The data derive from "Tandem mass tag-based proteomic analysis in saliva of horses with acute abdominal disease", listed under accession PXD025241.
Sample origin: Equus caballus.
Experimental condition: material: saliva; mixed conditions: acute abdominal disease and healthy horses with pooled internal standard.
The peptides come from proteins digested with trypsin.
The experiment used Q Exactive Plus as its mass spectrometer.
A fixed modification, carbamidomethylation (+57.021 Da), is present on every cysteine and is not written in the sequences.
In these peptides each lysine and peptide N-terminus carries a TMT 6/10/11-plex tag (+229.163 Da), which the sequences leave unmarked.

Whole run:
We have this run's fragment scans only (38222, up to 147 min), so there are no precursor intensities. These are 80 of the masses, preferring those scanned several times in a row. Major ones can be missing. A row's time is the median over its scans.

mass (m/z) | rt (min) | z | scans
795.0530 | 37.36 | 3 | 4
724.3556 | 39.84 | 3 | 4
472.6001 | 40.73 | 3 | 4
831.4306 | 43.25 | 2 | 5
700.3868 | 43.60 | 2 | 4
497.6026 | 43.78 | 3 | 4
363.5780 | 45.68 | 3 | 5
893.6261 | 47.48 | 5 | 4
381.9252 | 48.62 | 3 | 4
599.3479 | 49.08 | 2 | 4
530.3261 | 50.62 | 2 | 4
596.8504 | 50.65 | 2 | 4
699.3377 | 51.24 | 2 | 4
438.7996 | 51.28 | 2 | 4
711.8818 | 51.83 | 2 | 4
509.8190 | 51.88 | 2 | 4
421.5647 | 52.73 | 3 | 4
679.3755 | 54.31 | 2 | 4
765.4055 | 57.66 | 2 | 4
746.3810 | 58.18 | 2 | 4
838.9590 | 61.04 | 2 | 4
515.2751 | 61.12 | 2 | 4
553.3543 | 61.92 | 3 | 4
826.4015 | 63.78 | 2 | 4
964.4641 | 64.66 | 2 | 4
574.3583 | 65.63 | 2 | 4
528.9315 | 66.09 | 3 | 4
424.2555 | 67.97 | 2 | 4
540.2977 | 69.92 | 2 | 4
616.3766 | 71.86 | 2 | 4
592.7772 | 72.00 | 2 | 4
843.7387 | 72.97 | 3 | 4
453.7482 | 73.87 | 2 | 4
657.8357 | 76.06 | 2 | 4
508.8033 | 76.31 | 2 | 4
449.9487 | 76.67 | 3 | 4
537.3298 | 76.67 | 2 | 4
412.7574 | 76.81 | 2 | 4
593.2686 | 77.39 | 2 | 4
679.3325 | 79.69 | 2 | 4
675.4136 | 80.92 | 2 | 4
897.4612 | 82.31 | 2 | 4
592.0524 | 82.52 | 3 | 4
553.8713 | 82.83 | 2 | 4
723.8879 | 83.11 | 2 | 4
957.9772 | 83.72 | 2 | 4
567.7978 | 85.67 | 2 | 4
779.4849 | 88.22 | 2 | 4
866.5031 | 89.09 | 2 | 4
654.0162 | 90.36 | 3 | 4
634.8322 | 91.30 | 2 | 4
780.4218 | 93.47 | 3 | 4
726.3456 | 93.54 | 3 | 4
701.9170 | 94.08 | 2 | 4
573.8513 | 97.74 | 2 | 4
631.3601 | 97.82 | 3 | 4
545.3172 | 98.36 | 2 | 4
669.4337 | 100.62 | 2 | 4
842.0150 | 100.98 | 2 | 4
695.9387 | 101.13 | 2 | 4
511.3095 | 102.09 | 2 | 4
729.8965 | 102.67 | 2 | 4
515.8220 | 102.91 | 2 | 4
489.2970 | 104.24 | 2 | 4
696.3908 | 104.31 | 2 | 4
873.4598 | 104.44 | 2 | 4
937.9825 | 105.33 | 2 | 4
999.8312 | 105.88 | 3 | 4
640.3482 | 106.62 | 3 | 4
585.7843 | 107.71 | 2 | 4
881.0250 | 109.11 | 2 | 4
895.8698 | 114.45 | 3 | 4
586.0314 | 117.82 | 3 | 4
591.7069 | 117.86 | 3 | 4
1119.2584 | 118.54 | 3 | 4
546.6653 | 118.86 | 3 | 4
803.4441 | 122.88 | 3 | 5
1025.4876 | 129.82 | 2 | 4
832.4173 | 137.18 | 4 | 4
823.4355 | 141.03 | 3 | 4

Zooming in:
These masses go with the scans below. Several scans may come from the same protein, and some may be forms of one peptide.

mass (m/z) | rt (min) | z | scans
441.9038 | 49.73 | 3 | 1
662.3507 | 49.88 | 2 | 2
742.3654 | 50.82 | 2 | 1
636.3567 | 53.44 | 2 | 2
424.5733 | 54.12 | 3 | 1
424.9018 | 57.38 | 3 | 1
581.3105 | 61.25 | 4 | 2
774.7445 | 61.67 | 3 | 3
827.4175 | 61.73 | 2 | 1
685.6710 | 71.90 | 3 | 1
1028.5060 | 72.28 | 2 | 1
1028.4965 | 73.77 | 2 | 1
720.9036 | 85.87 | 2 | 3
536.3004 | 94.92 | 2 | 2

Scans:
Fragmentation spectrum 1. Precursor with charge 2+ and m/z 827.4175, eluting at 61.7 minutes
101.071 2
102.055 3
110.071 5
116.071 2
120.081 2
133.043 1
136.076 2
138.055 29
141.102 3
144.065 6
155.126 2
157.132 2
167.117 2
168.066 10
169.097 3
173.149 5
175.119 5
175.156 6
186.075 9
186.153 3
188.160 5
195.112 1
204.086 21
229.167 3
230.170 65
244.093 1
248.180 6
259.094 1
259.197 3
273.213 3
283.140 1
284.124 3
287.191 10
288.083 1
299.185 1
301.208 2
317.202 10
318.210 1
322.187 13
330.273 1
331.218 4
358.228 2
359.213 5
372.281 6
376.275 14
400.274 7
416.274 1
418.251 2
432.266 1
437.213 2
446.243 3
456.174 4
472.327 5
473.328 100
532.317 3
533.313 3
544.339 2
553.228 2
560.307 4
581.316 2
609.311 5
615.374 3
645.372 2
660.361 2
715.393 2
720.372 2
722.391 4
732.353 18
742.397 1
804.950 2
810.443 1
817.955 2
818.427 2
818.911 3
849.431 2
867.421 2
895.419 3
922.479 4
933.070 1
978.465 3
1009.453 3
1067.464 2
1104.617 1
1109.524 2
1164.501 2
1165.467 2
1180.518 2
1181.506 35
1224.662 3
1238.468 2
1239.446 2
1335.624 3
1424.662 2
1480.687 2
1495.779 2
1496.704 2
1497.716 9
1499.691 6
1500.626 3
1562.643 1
Shortlist:
  GLCGDYNGDPK - 99%
From: Fc gamma binding protein (FCGBP, A0A3Q2I7S8)
Peaks accounted for: y1 (376.275); y2 (473.328); y4 (645.372); y6 (922.479); b1 (287.191); b2 (400.274); b3 (560.307); b5 (732.353); b6 (895.419); b7 (1009.453); b9 (1181.506); y5-NH3 (742.397); a1 (259.197); a2 (372.281); a3 (532.317); a6 (867.421); parent-NH3^2+ (818.911); immonium C(cam) (133.043); immonium Y (136.076); whole tag (230.170)

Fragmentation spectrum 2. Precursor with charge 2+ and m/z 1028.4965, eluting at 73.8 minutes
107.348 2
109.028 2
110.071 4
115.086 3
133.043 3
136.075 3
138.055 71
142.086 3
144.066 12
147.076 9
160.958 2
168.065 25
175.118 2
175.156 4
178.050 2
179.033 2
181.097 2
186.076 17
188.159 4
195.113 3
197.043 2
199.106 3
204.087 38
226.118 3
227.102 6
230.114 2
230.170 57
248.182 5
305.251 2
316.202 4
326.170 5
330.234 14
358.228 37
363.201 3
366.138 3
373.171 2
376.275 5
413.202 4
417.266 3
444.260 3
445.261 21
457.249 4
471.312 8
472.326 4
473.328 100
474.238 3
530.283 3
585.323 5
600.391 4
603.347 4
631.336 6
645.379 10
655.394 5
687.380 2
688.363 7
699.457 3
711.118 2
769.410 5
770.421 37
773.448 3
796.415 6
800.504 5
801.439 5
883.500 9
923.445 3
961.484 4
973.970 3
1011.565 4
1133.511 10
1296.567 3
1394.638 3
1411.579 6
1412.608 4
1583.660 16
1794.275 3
Compared with scan 1, this peptide measures about 402.16 Da heavier. Shared peaks include scan 1's y1, y2 and y4. Moved by the same mass: scan 1's b9 to 1583.660 (b12 here).
Shortlist:
  QLCGLCGDYN(deam)GDPK - 90%
From: Fc gamma binding protein (FCGBP, A0A3Q2I7S8)
Peaks accounted for: y1 (376.275); y2 (473.328); y4 (645.379); b1 (358.228); b2 (471.312); b3 (631.336); b4 (688.363); b5 (801.439); b6 (961.484); b8 (1133.511); b9 (1296.567); b12 (1583.660); a1 (330.234); a3 (603.347); a5 (773.448); immonium C(cam) (133.043); immonium Y (136.075); whole tag (230.170)

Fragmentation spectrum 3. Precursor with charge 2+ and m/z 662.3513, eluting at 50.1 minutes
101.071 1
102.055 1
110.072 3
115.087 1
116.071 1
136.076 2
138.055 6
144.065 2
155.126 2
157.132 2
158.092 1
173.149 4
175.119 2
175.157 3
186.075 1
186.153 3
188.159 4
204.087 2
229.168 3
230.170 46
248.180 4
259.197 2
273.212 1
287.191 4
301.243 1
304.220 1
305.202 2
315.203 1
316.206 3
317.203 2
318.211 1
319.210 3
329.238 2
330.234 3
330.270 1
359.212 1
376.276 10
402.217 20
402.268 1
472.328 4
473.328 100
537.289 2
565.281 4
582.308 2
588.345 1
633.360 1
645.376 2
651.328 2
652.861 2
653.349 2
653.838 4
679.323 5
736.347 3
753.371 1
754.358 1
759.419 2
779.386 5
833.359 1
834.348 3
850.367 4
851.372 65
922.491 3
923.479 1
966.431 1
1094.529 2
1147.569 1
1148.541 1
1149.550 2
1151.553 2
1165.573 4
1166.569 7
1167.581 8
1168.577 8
Relative to scan 1, this peptide measures about 330.13 Da lighter. Shared peaks include scan 1's b1, y1, y2 and y4. Shifted by that mass: that scan's b5 to 402.217 (b2 here), b6 to 565.281 (b3 here), b7 to 679.323 (b4 here), b9 to 851.372 (b6 here).
Shortlist:
  GDYNGDPK - 99%
From: Fc gamma binding protein (FCGBP, A0A3Q2I7S8)
Peaks accounted for: y1 (376.276); y2 (473.328); y4 (645.376); y5 (759.419); b1 (287.191); b2 (402.217); b3 (565.281); b4 (679.323); b5 (736.347); b6 (851.372); b6-H2O (833.359); b6-NH3 (834.348); a1 (259.197); a3 (537.289); a4 (651.328); parent-H2O^2+ (653.349); parent-NH3^2+ (653.838); immonium Y (136.076); whole tag (230.170)

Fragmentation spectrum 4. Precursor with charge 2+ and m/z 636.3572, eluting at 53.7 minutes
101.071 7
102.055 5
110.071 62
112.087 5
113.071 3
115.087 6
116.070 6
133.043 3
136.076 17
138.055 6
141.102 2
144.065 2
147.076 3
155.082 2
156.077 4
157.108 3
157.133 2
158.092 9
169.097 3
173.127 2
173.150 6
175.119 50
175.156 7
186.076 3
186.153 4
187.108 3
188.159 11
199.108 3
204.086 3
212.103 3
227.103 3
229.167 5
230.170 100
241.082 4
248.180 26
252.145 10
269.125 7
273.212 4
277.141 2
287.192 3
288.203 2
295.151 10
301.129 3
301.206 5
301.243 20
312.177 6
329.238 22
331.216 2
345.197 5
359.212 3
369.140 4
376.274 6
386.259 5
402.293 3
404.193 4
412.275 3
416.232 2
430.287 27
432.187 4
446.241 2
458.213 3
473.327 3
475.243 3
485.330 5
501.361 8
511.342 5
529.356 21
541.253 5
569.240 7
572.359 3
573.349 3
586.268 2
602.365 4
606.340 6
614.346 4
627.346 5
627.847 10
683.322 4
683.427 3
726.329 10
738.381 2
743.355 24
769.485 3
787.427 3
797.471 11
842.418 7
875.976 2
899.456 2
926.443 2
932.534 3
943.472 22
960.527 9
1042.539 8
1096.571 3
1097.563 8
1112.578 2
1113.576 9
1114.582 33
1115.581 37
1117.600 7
Shortlist:
  VTVPGNYHR - 99%
From: Fc gamma binding protein (FCGBP, A0A3Q2I7S8)
Peaks accounted for: y1 (175.119); y2 (312.177); y3 (475.243); y4^2+ (295.151); y6 (743.355); y7 (842.418); y8 (943.472); b1 (329.238); b2 (430.287); b3 (529.356); b5 (683.427); b6 (797.471); b7 (960.527); y1-H2O (157.108); y1-NH3 (158.092); y3-NH3 (458.213); y6-NH3 (726.329); y8-NH3 (926.443); b2-H2O (412.275); b3-H2O (511.342); a1 (301.243); a2 (402.293); a3 (501.361); a7 (932.534); parent-H2O^2+ (627.346); parent-NH3^2+ (627.847); internal PG (155.082); internal PGN (269.125); internal YH (301.129); internal PGNY (432.187); immonium H (110.071); immonium R-NH3 (112.087); immonium Y (136.076); whole tag (230.170)

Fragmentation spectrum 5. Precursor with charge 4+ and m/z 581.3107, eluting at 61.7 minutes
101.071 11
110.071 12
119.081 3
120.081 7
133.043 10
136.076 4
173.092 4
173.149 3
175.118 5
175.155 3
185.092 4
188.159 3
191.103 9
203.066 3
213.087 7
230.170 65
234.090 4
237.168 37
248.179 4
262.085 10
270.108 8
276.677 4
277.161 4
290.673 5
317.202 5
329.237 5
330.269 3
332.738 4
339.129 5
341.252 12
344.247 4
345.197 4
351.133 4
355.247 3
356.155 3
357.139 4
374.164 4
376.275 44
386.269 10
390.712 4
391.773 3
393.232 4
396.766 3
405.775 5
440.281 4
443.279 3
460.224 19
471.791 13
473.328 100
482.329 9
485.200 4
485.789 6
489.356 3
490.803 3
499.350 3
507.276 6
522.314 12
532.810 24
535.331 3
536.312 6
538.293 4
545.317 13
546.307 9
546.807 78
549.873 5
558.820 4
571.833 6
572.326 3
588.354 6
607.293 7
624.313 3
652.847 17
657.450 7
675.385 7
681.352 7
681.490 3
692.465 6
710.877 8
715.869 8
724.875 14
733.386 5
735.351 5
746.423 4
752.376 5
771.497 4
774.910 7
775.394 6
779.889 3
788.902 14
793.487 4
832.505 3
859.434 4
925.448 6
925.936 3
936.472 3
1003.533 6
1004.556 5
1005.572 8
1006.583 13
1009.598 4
Shortlist:
  DDFQKPDGSQASDPK - 99%
From: Fc gamma binding protein (FCGBP, A0A3Q2I7S8)
Peaks accounted for: y1 (376.275); y2 (473.328); y2^2+ (237.168); y3 (588.354); y4 (675.385); y5 (746.423); b1 (345.197); b2 (460.224); b3 (607.293); b4 (735.351); b5^2+ (546.807); b7^2+ (652.847); b8^2+ (681.352); b9^2+ (724.875); b10^2+ (788.902); b13^2+ (925.448); b5-NH3^2+ (538.293); b9-H2O^2+ (715.869); a1 (317.202); internal PD-CO (185.092); internal SD (203.066); internal PD (213.087); internal PDG (270.108); internal PDGS (357.139); internal SQAS (374.164); internal PDGSQ (485.200); immonium Q (101.071); immonium F (120.081); whole tag (230.170)

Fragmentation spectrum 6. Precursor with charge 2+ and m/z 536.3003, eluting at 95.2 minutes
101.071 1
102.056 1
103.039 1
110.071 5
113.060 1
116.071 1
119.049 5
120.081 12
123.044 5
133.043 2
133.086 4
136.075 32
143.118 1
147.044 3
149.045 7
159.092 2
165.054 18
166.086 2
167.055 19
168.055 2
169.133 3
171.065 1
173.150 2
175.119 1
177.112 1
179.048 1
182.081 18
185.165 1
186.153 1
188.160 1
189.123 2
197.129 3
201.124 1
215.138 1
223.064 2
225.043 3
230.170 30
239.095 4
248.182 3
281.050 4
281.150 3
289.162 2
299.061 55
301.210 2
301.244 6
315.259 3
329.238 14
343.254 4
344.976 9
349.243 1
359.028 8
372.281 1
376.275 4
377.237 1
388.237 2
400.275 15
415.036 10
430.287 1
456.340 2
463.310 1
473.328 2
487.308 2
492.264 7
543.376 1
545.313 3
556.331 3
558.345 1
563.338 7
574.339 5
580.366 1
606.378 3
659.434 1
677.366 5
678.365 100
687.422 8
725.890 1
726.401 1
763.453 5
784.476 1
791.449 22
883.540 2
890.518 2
Shortlist:
  VAYDLVY - 98%
From: Fc gamma binding protein (FCGBP, A0A3Q2I7S8)
Peaks accounted for: y1 (182.081); y2 (281.150); b1 (329.238); b2 (400.275); b3 (563.338); b4 (678.365); b5 (791.449); b6 (890.518); a1 (301.244); a2 (372.281); a5 (763.453); immonium Y (136.075); whole tag (230.170)

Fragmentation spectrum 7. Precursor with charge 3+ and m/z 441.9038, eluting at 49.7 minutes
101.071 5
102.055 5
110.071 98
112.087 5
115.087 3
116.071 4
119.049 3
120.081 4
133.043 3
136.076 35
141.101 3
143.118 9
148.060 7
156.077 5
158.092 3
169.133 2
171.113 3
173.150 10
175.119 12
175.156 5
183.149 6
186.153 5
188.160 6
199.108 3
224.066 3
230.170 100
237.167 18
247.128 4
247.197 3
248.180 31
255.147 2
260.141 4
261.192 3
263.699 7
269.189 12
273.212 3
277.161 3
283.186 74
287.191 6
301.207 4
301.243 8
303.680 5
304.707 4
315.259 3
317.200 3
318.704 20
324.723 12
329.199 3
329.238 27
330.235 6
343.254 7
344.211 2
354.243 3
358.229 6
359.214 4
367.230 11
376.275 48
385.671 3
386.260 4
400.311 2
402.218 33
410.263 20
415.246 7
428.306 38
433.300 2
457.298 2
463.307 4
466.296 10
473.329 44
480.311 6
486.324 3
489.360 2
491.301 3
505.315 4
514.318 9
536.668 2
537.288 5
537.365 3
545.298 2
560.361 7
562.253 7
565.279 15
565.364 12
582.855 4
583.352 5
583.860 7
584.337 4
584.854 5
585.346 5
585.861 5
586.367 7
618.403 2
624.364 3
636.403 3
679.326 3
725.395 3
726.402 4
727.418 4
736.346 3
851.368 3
The same neutral mass as scan 3, in a different charge state and at about the same time. Shared peaks include that scan's b1, b2, b3, b4, b5, b6, y1 and y2.
Shortlist:
  GDYNGDPK - 99%
From: Fc gamma binding protein (FCGBP, A0A3Q2I7S8)
Peaks accounted for: y1 (376.275); y2 (473.329); y2^2+ (237.167); b1 (287.191); b2 (402.218); b3 (565.279); b4 (679.326); b5 (736.346); b6 (851.368); a3 (537.288); immonium Y (136.076); whole tag (230.170)

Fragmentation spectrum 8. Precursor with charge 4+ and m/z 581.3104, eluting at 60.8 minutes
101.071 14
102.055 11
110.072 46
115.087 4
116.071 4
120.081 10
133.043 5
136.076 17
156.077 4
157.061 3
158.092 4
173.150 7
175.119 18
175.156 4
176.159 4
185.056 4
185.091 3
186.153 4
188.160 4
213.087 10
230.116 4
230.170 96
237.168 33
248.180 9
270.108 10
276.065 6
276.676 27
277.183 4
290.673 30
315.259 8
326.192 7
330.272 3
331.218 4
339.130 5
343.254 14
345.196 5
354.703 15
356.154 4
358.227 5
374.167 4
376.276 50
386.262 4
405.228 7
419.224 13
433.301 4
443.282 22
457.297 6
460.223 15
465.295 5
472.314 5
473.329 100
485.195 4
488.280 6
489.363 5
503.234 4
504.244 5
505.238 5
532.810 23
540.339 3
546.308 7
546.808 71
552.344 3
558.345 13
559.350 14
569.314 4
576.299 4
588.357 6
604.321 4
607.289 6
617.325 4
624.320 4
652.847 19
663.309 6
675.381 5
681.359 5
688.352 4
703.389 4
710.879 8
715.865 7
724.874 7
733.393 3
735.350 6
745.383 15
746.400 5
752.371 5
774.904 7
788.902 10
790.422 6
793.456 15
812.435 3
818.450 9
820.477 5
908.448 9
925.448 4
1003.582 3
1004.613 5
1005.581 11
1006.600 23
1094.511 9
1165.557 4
The same precursor as scan 5. Recurring here: that scan's b9^2+, b10^2+, b13^2+, y1, y2, y2^2+, y3 and y4.
Shortlist:
  DDFQKPDGSQASDPK - 99%
From: Fc gamma binding protein (FCGBP, A0A3Q2I7S8)
Peaks accounted for: y1 (376.276); y2 (473.329); y2^2+ (237.168); y3 (588.357); y4 (675.381); b1 (345.196); b2 (460.223); b3 (607.289); b4 (735.350); b5^2+ (546.808); b7^2+ (652.847); b8^2+ (681.359); b9^2+ (724.874); b10^2+ (788.902); b13^2+ (925.448); b9-H2O^2+ (715.865); internal PDG (270.108); internal SQAS (374.167); internal PDGSQ (485.195); immonium Q (101.071); immonium F (120.081); whole tag (230.170)

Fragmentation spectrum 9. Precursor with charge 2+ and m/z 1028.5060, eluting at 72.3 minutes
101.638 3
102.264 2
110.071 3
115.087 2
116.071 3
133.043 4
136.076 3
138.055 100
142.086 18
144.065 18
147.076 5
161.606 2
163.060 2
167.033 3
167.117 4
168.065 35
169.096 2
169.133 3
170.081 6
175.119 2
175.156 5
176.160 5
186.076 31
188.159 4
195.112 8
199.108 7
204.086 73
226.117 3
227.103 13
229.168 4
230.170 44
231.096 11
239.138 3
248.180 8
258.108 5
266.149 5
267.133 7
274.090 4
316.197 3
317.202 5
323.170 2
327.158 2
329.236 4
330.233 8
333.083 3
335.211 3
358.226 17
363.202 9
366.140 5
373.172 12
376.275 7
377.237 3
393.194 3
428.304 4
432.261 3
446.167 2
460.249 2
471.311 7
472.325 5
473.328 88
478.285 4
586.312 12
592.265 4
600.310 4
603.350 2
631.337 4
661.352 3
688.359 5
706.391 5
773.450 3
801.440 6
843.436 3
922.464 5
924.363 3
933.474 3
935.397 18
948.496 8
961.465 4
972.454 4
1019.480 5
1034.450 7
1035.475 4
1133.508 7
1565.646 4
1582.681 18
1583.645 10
Shortlist:
  QLCGLCGDYNGDPK selected as M+1 - 99%
From: Fc gamma binding protein (FCGBP, A0A3Q2I7S8)
Peaks accounted for: y1 (376.275); y2 (473.328); y6 (922.464); b1 (358.226); b2 (471.311); b3 (631.337); b4 (688.359); b5 (801.440); b6 (961.465); b8 (1133.508); b12 (1582.681); b12-NH3 (1565.646); a1 (330.233); a3 (603.350); a5 (773.450); a6 (933.474); parent-NH3^2+ (1019.480); internal CGD (333.083); internal LCGD (446.167); immonium C(cam) (133.043); immonium Y (136.076); whole tag (230.170)

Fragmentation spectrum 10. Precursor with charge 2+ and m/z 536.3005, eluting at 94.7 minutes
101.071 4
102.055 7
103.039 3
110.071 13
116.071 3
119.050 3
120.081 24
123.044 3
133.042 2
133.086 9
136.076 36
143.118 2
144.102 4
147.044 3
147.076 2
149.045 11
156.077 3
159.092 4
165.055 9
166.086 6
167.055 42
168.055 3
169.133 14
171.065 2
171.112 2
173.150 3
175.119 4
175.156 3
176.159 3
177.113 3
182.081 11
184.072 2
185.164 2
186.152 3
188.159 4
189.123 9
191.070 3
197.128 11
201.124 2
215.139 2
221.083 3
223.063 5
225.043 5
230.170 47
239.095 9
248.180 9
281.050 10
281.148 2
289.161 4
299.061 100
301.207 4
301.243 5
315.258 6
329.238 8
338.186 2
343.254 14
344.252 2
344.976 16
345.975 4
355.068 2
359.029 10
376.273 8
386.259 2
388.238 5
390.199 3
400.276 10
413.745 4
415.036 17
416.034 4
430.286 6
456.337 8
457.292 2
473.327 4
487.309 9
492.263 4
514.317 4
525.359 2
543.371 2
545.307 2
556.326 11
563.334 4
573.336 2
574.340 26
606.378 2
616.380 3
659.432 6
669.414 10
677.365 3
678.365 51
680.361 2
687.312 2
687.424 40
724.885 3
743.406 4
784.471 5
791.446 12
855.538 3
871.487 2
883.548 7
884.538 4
The same precursor as scan 6. The peaks in common include that scan's b1, b2, b3, b4, b5, y1 and y2.
Shortlist:
  VAYDLVY - 55%
From: Fc gamma binding protein (FCGBP, A0A3Q2I7S8), if the peptide is right
Peaks accounted for: y1 (182.081); y2 (281.148); b1 (329.238); b2 (400.276); b3 (563.334); b4 (678.365); b5 (791.446); a1 (301.243); immonium Y (136.076); whole tag (230.170)

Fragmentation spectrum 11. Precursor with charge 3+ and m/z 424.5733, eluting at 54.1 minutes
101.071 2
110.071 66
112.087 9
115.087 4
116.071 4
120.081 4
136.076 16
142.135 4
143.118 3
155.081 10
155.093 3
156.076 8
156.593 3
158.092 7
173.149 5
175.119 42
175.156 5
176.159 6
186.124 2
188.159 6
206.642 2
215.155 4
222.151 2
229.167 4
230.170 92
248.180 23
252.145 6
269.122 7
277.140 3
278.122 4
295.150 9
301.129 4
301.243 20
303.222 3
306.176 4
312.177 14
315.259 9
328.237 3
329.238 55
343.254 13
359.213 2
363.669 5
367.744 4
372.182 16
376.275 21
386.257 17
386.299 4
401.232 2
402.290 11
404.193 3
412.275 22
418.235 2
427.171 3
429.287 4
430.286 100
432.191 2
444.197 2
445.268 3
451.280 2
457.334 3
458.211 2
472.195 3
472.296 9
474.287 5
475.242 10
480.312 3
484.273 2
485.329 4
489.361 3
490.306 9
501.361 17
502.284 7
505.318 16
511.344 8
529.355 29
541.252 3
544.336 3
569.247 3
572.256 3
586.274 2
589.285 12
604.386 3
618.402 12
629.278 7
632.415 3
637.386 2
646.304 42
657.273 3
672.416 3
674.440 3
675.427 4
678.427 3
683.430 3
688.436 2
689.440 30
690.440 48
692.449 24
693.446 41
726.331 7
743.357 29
Same neutral mass as scan 4, at another charge and at about the same time. Shared peaks include scan 4's b1, b2, b3, b5, y1, y2, y3 and y6.
Shortlist:
  VTVPGNYHR - 99%
From: Fc gamma binding protein (FCGBP, A0A3Q2I7S8)
Peaks accounted for: y1 (175.119); y2 (312.177); y2^2+ (156.593); y3 (475.242); y4 (589.285); y5 (646.304); y6 (743.357); y6^2+ (372.182); b1 (329.238); b2 (430.286); b3 (529.355); b5 (683.430); y1-NH3 (158.092); y3-NH3 (458.211); y4-NH3 (572.256); y5-NH3 (629.278); y6-NH3 (726.331); y6-NH3^2+ (363.669); b2-H2O (412.275); b3-H2O (511.344); a1 (301.243); a2 (402.290); a3 (501.361); internal PG (155.081); internal PGN (269.122); internal YH (301.129); internal PGNY (432.191); internal GNYH (472.195); internal PGNYH (569.247); immonium H (110.071); immonium R-NH3 (112.087); immonium Y (136.076); whole tag (230.170)

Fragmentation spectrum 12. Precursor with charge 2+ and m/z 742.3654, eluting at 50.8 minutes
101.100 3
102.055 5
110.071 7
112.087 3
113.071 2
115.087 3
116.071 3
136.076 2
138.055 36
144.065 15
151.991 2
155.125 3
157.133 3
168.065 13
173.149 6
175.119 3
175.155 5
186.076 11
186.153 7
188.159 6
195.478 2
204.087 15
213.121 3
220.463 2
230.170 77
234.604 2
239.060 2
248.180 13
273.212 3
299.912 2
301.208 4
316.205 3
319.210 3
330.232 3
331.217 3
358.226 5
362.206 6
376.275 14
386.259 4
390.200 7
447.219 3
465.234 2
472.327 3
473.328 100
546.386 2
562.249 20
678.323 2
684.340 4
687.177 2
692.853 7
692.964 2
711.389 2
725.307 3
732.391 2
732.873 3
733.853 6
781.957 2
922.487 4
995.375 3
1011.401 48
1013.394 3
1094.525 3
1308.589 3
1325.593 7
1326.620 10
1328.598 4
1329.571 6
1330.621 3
Compared with scan 7, this peptide measures about 160.03 Da heavier. Recurring here: scan 7's y1 and y2. Shifted by that mass: that scan's b1 to 447.219 (b2 here), b2 to 562.249 (b3 here), b3 to 725.307 (b4 here), b6 to 1011.401 (b7 here).
Shortlist:
  CGDYNGDPK - 98%
From: Fc gamma binding protein (FCGBP, A0A3Q2I7S8)
Peaks accounted for: y1 (376.275); y2 (473.328); y6 (922.487); y8 (1094.525); b1 (390.200); b2 (447.219); b3 (562.249); b4 (725.307); b7 (1011.401); a1 (362.206); parent-NH3^2+ (733.853); immonium Y (136.076); whole tag (230.170)

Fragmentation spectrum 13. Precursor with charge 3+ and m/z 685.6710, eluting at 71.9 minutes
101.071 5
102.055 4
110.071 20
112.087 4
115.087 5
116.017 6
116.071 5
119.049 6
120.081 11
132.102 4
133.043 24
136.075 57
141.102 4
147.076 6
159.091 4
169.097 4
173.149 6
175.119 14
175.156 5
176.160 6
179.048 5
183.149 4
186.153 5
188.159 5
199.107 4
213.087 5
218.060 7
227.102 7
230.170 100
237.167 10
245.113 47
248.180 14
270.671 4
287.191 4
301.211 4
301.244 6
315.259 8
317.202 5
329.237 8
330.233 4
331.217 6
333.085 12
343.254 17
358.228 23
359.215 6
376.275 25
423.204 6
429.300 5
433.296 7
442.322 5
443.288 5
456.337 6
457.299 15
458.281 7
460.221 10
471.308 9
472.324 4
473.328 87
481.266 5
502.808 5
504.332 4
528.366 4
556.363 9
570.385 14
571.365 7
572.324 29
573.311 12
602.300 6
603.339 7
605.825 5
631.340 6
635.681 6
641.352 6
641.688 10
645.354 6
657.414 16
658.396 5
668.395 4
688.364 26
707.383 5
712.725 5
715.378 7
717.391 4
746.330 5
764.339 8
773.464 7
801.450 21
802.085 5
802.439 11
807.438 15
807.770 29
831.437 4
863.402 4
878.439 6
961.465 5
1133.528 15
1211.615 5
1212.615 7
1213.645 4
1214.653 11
Relative to scan 2, this peptide measures about 0.99 Da lighter. The peaks in common include scan 2's b2, b3, b4, b5, b6, b8, y1 and y2.
Shortlist:
  QLCGLCGDYNGDPK - 99%
From: Fc gamma binding protein (FCGBP, A0A3Q2I7S8)
Peaks accounted for: y1 (376.275); y2 (473.328); y2^2+ (237.167); b1 (358.228); b2 (471.308); b3 (631.340); b4 (688.364); b5 (801.450); b6 (961.465); b8 (1133.528); a1 (330.233); internal CGD (333.085); immonium Q (101.071); immonium C(cam) (133.043); immonium Y (136.075); whole tag (230.170)

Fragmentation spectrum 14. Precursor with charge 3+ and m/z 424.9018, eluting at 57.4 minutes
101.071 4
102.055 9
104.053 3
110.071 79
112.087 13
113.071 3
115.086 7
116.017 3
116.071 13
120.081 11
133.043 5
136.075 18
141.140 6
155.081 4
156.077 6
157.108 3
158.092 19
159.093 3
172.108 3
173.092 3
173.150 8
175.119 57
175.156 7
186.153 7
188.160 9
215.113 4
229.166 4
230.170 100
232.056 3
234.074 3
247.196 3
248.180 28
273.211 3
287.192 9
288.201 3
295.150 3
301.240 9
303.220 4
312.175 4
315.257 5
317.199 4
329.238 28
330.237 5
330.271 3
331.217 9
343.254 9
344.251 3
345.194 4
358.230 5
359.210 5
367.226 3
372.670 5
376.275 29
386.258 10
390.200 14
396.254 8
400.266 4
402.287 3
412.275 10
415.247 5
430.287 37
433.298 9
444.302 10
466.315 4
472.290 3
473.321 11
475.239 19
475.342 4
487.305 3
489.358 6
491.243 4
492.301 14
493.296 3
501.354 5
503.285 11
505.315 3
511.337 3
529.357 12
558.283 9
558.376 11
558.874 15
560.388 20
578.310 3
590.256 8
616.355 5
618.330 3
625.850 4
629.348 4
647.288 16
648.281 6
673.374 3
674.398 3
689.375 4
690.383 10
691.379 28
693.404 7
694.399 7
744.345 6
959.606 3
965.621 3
Against scan 4, this peptide measures about 0.98 Da heavier. The peaks in common include scan 4's b1, b2, b3, y1, y2 and y3. Shifted by that mass: that scan's y6 to 744.345.
Shortlist:
  VTVPGN(deam)YHR - 99%
From: Fc gamma binding protein (FCGBP, A0A3Q2I7S8)
Peaks accounted for: y1 (175.119); y2 (312.175); y3 (475.239); y4 (590.256); y5 (647.288); y6 (744.345); y6^2+ (372.670); b1 (329.238); b2 (430.287); b3 (529.357); y1-H2O (157.108); y1-NH3 (158.092); y2-NH3 (295.150); b2-H2O (412.275); b3-H2O (511.337); a1 (301.240); a2 (402.287); a3 (501.354); immonium H (110.071); immonium R-NH3 (112.087); immonium Y (136.075); whole tag (230.170)

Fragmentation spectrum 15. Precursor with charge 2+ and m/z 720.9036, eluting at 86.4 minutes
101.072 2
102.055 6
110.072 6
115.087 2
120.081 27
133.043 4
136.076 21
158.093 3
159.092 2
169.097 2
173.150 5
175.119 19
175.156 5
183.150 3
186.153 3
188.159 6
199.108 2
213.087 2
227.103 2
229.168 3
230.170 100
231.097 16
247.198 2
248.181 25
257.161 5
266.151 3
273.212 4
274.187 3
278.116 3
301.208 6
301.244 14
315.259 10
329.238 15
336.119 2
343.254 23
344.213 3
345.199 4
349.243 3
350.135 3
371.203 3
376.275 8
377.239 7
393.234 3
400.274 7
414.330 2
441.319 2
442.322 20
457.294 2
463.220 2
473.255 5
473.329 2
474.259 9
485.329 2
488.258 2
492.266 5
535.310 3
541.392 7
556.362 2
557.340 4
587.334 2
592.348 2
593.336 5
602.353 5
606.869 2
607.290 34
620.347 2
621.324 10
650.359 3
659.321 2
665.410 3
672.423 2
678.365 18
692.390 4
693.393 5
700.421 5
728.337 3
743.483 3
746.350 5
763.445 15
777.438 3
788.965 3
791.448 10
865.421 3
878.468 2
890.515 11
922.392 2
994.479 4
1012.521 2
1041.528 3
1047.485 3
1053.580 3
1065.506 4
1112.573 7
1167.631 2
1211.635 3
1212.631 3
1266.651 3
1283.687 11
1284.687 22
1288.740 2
Compared with scan 6, this peptide measures about 369.21 Da heavier. The peaks in common include scan 6's b1, b2, b4, b5 and b6. Shifted by that mass: that scan's y2 to 650.359 (y5 here).
Shortlist:
  VAYDLVYNVR - 99%
From: Fc gamma binding protein (FCGBP, A0A3Q2I7S8)
Peaks accounted for: y1 (175.119); y2 (274.187); y5 (650.359); y6 (763.445); y7 (878.468); y8 (1041.528); y9 (1112.573); b1 (329.238); b2 (400.274); b4 (678.365); b5 (791.448); b6 (890.515); b7 (1053.580); b8 (1167.631); y1-NH3 (158.093); y2-NH3 (257.161); y3-NH3 (371.203); a1 (301.244); internal AYD (350.135); internal AYDL (463.220); immonium Y (136.076); whole tag (230.170)

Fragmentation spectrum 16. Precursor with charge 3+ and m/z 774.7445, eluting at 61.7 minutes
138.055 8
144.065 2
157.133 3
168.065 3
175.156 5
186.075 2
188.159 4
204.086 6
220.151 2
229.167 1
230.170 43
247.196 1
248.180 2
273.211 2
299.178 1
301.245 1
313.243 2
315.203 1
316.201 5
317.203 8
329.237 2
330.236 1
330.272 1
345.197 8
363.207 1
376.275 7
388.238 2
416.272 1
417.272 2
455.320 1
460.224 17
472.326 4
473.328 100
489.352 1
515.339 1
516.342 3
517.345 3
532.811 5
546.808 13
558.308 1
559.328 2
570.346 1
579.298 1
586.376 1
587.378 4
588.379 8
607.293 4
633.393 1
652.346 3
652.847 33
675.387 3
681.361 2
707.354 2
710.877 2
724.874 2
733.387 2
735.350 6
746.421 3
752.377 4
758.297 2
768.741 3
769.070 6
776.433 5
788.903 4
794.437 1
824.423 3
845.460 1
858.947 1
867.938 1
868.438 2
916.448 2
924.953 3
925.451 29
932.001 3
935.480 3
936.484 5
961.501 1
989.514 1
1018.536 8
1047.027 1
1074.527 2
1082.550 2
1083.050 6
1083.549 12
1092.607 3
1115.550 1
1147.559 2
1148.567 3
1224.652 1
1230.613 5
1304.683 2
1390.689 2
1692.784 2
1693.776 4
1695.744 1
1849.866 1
The same neutral mass as scan 8, in a different charge state. The peaks in common include that scan's b7^2+, b8^2+, b9^2+, b10^2+, b13^2+, y1, y2 and y4.
Shortlist:
  DDFQKPDGSQASDPK - 99%
From: Fc gamma binding protein (FCGBP, A0A3Q2I7S8)
Peaks accounted for: y1 (376.275); y2 (473.328); y4 (675.387); y5 (746.421); y8 (1018.536); y10 (1230.613); y11^2+ (794.437); y13^2+ (932.001); y14^2+ (989.514); b1 (345.197); b2 (460.224); b3 (607.293); b4 (735.350); b5 (1092.607); b5^2+ (546.808); b7 (1304.683); b7^2+ (652.847); b8^2+ (681.361); b9^2+ (724.874); b10^2+ (788.903); b11^2+ (824.423); b12^2+ (867.938); b13^2+ (925.451); y2-H2O (455.320); y3-H2O (570.346); y9-H2O (1115.550); b13-H2O^2+ (916.448); a1 (317.203); a3 (579.298); a4 (707.354); parent-H2O^3+ (768.741); parent-NH3^3+ (769.070); internal FQK (633.393); whole tag (230.170); b12^2+ iso1 (868.438)

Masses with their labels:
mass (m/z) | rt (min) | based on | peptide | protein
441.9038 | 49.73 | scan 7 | GDYNGDPK | FCGBP
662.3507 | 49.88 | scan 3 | GDYNGDPK | FCGBP
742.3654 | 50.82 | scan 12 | CGDYNGDPK | FCGBP
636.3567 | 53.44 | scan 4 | VTVPGNYHR | FCGBP
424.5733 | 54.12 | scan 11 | VTVPGNYHR | FCGBP
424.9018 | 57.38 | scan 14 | VTVPGN(deam)YHR | FCGBP
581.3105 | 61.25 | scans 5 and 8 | DDFQKPDGSQASDPK | FCGBP
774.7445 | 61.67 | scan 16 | DDFQKPDGSQASDPK | FCGBP
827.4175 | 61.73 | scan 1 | GLCGDYNGDPK | FCGBP
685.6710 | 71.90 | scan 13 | QLCGLCGDYNGDPK | FCGBP
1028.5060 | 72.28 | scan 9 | QLCGLCGDYNGDPK selected as M+1 | FCGBP
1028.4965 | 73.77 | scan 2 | QLCGLCGDYN(deam)GDPK | FCGBP
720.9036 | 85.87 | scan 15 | VAYDLVYNVR | FCGBP
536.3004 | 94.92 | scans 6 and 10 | VAYDLVY | FCGBP

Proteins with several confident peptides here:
- Scans 1, 2, 3, 4, 5, 6, 7, 8, 9, 11, 12, 13, 14, 15 and 16: 8 peptides of Fc gamma binding protein (FCGBP, A0A3Q2I7S8). These scans cover residues 1069-1116 of its 2702 residues. Scan 10 may belong here too.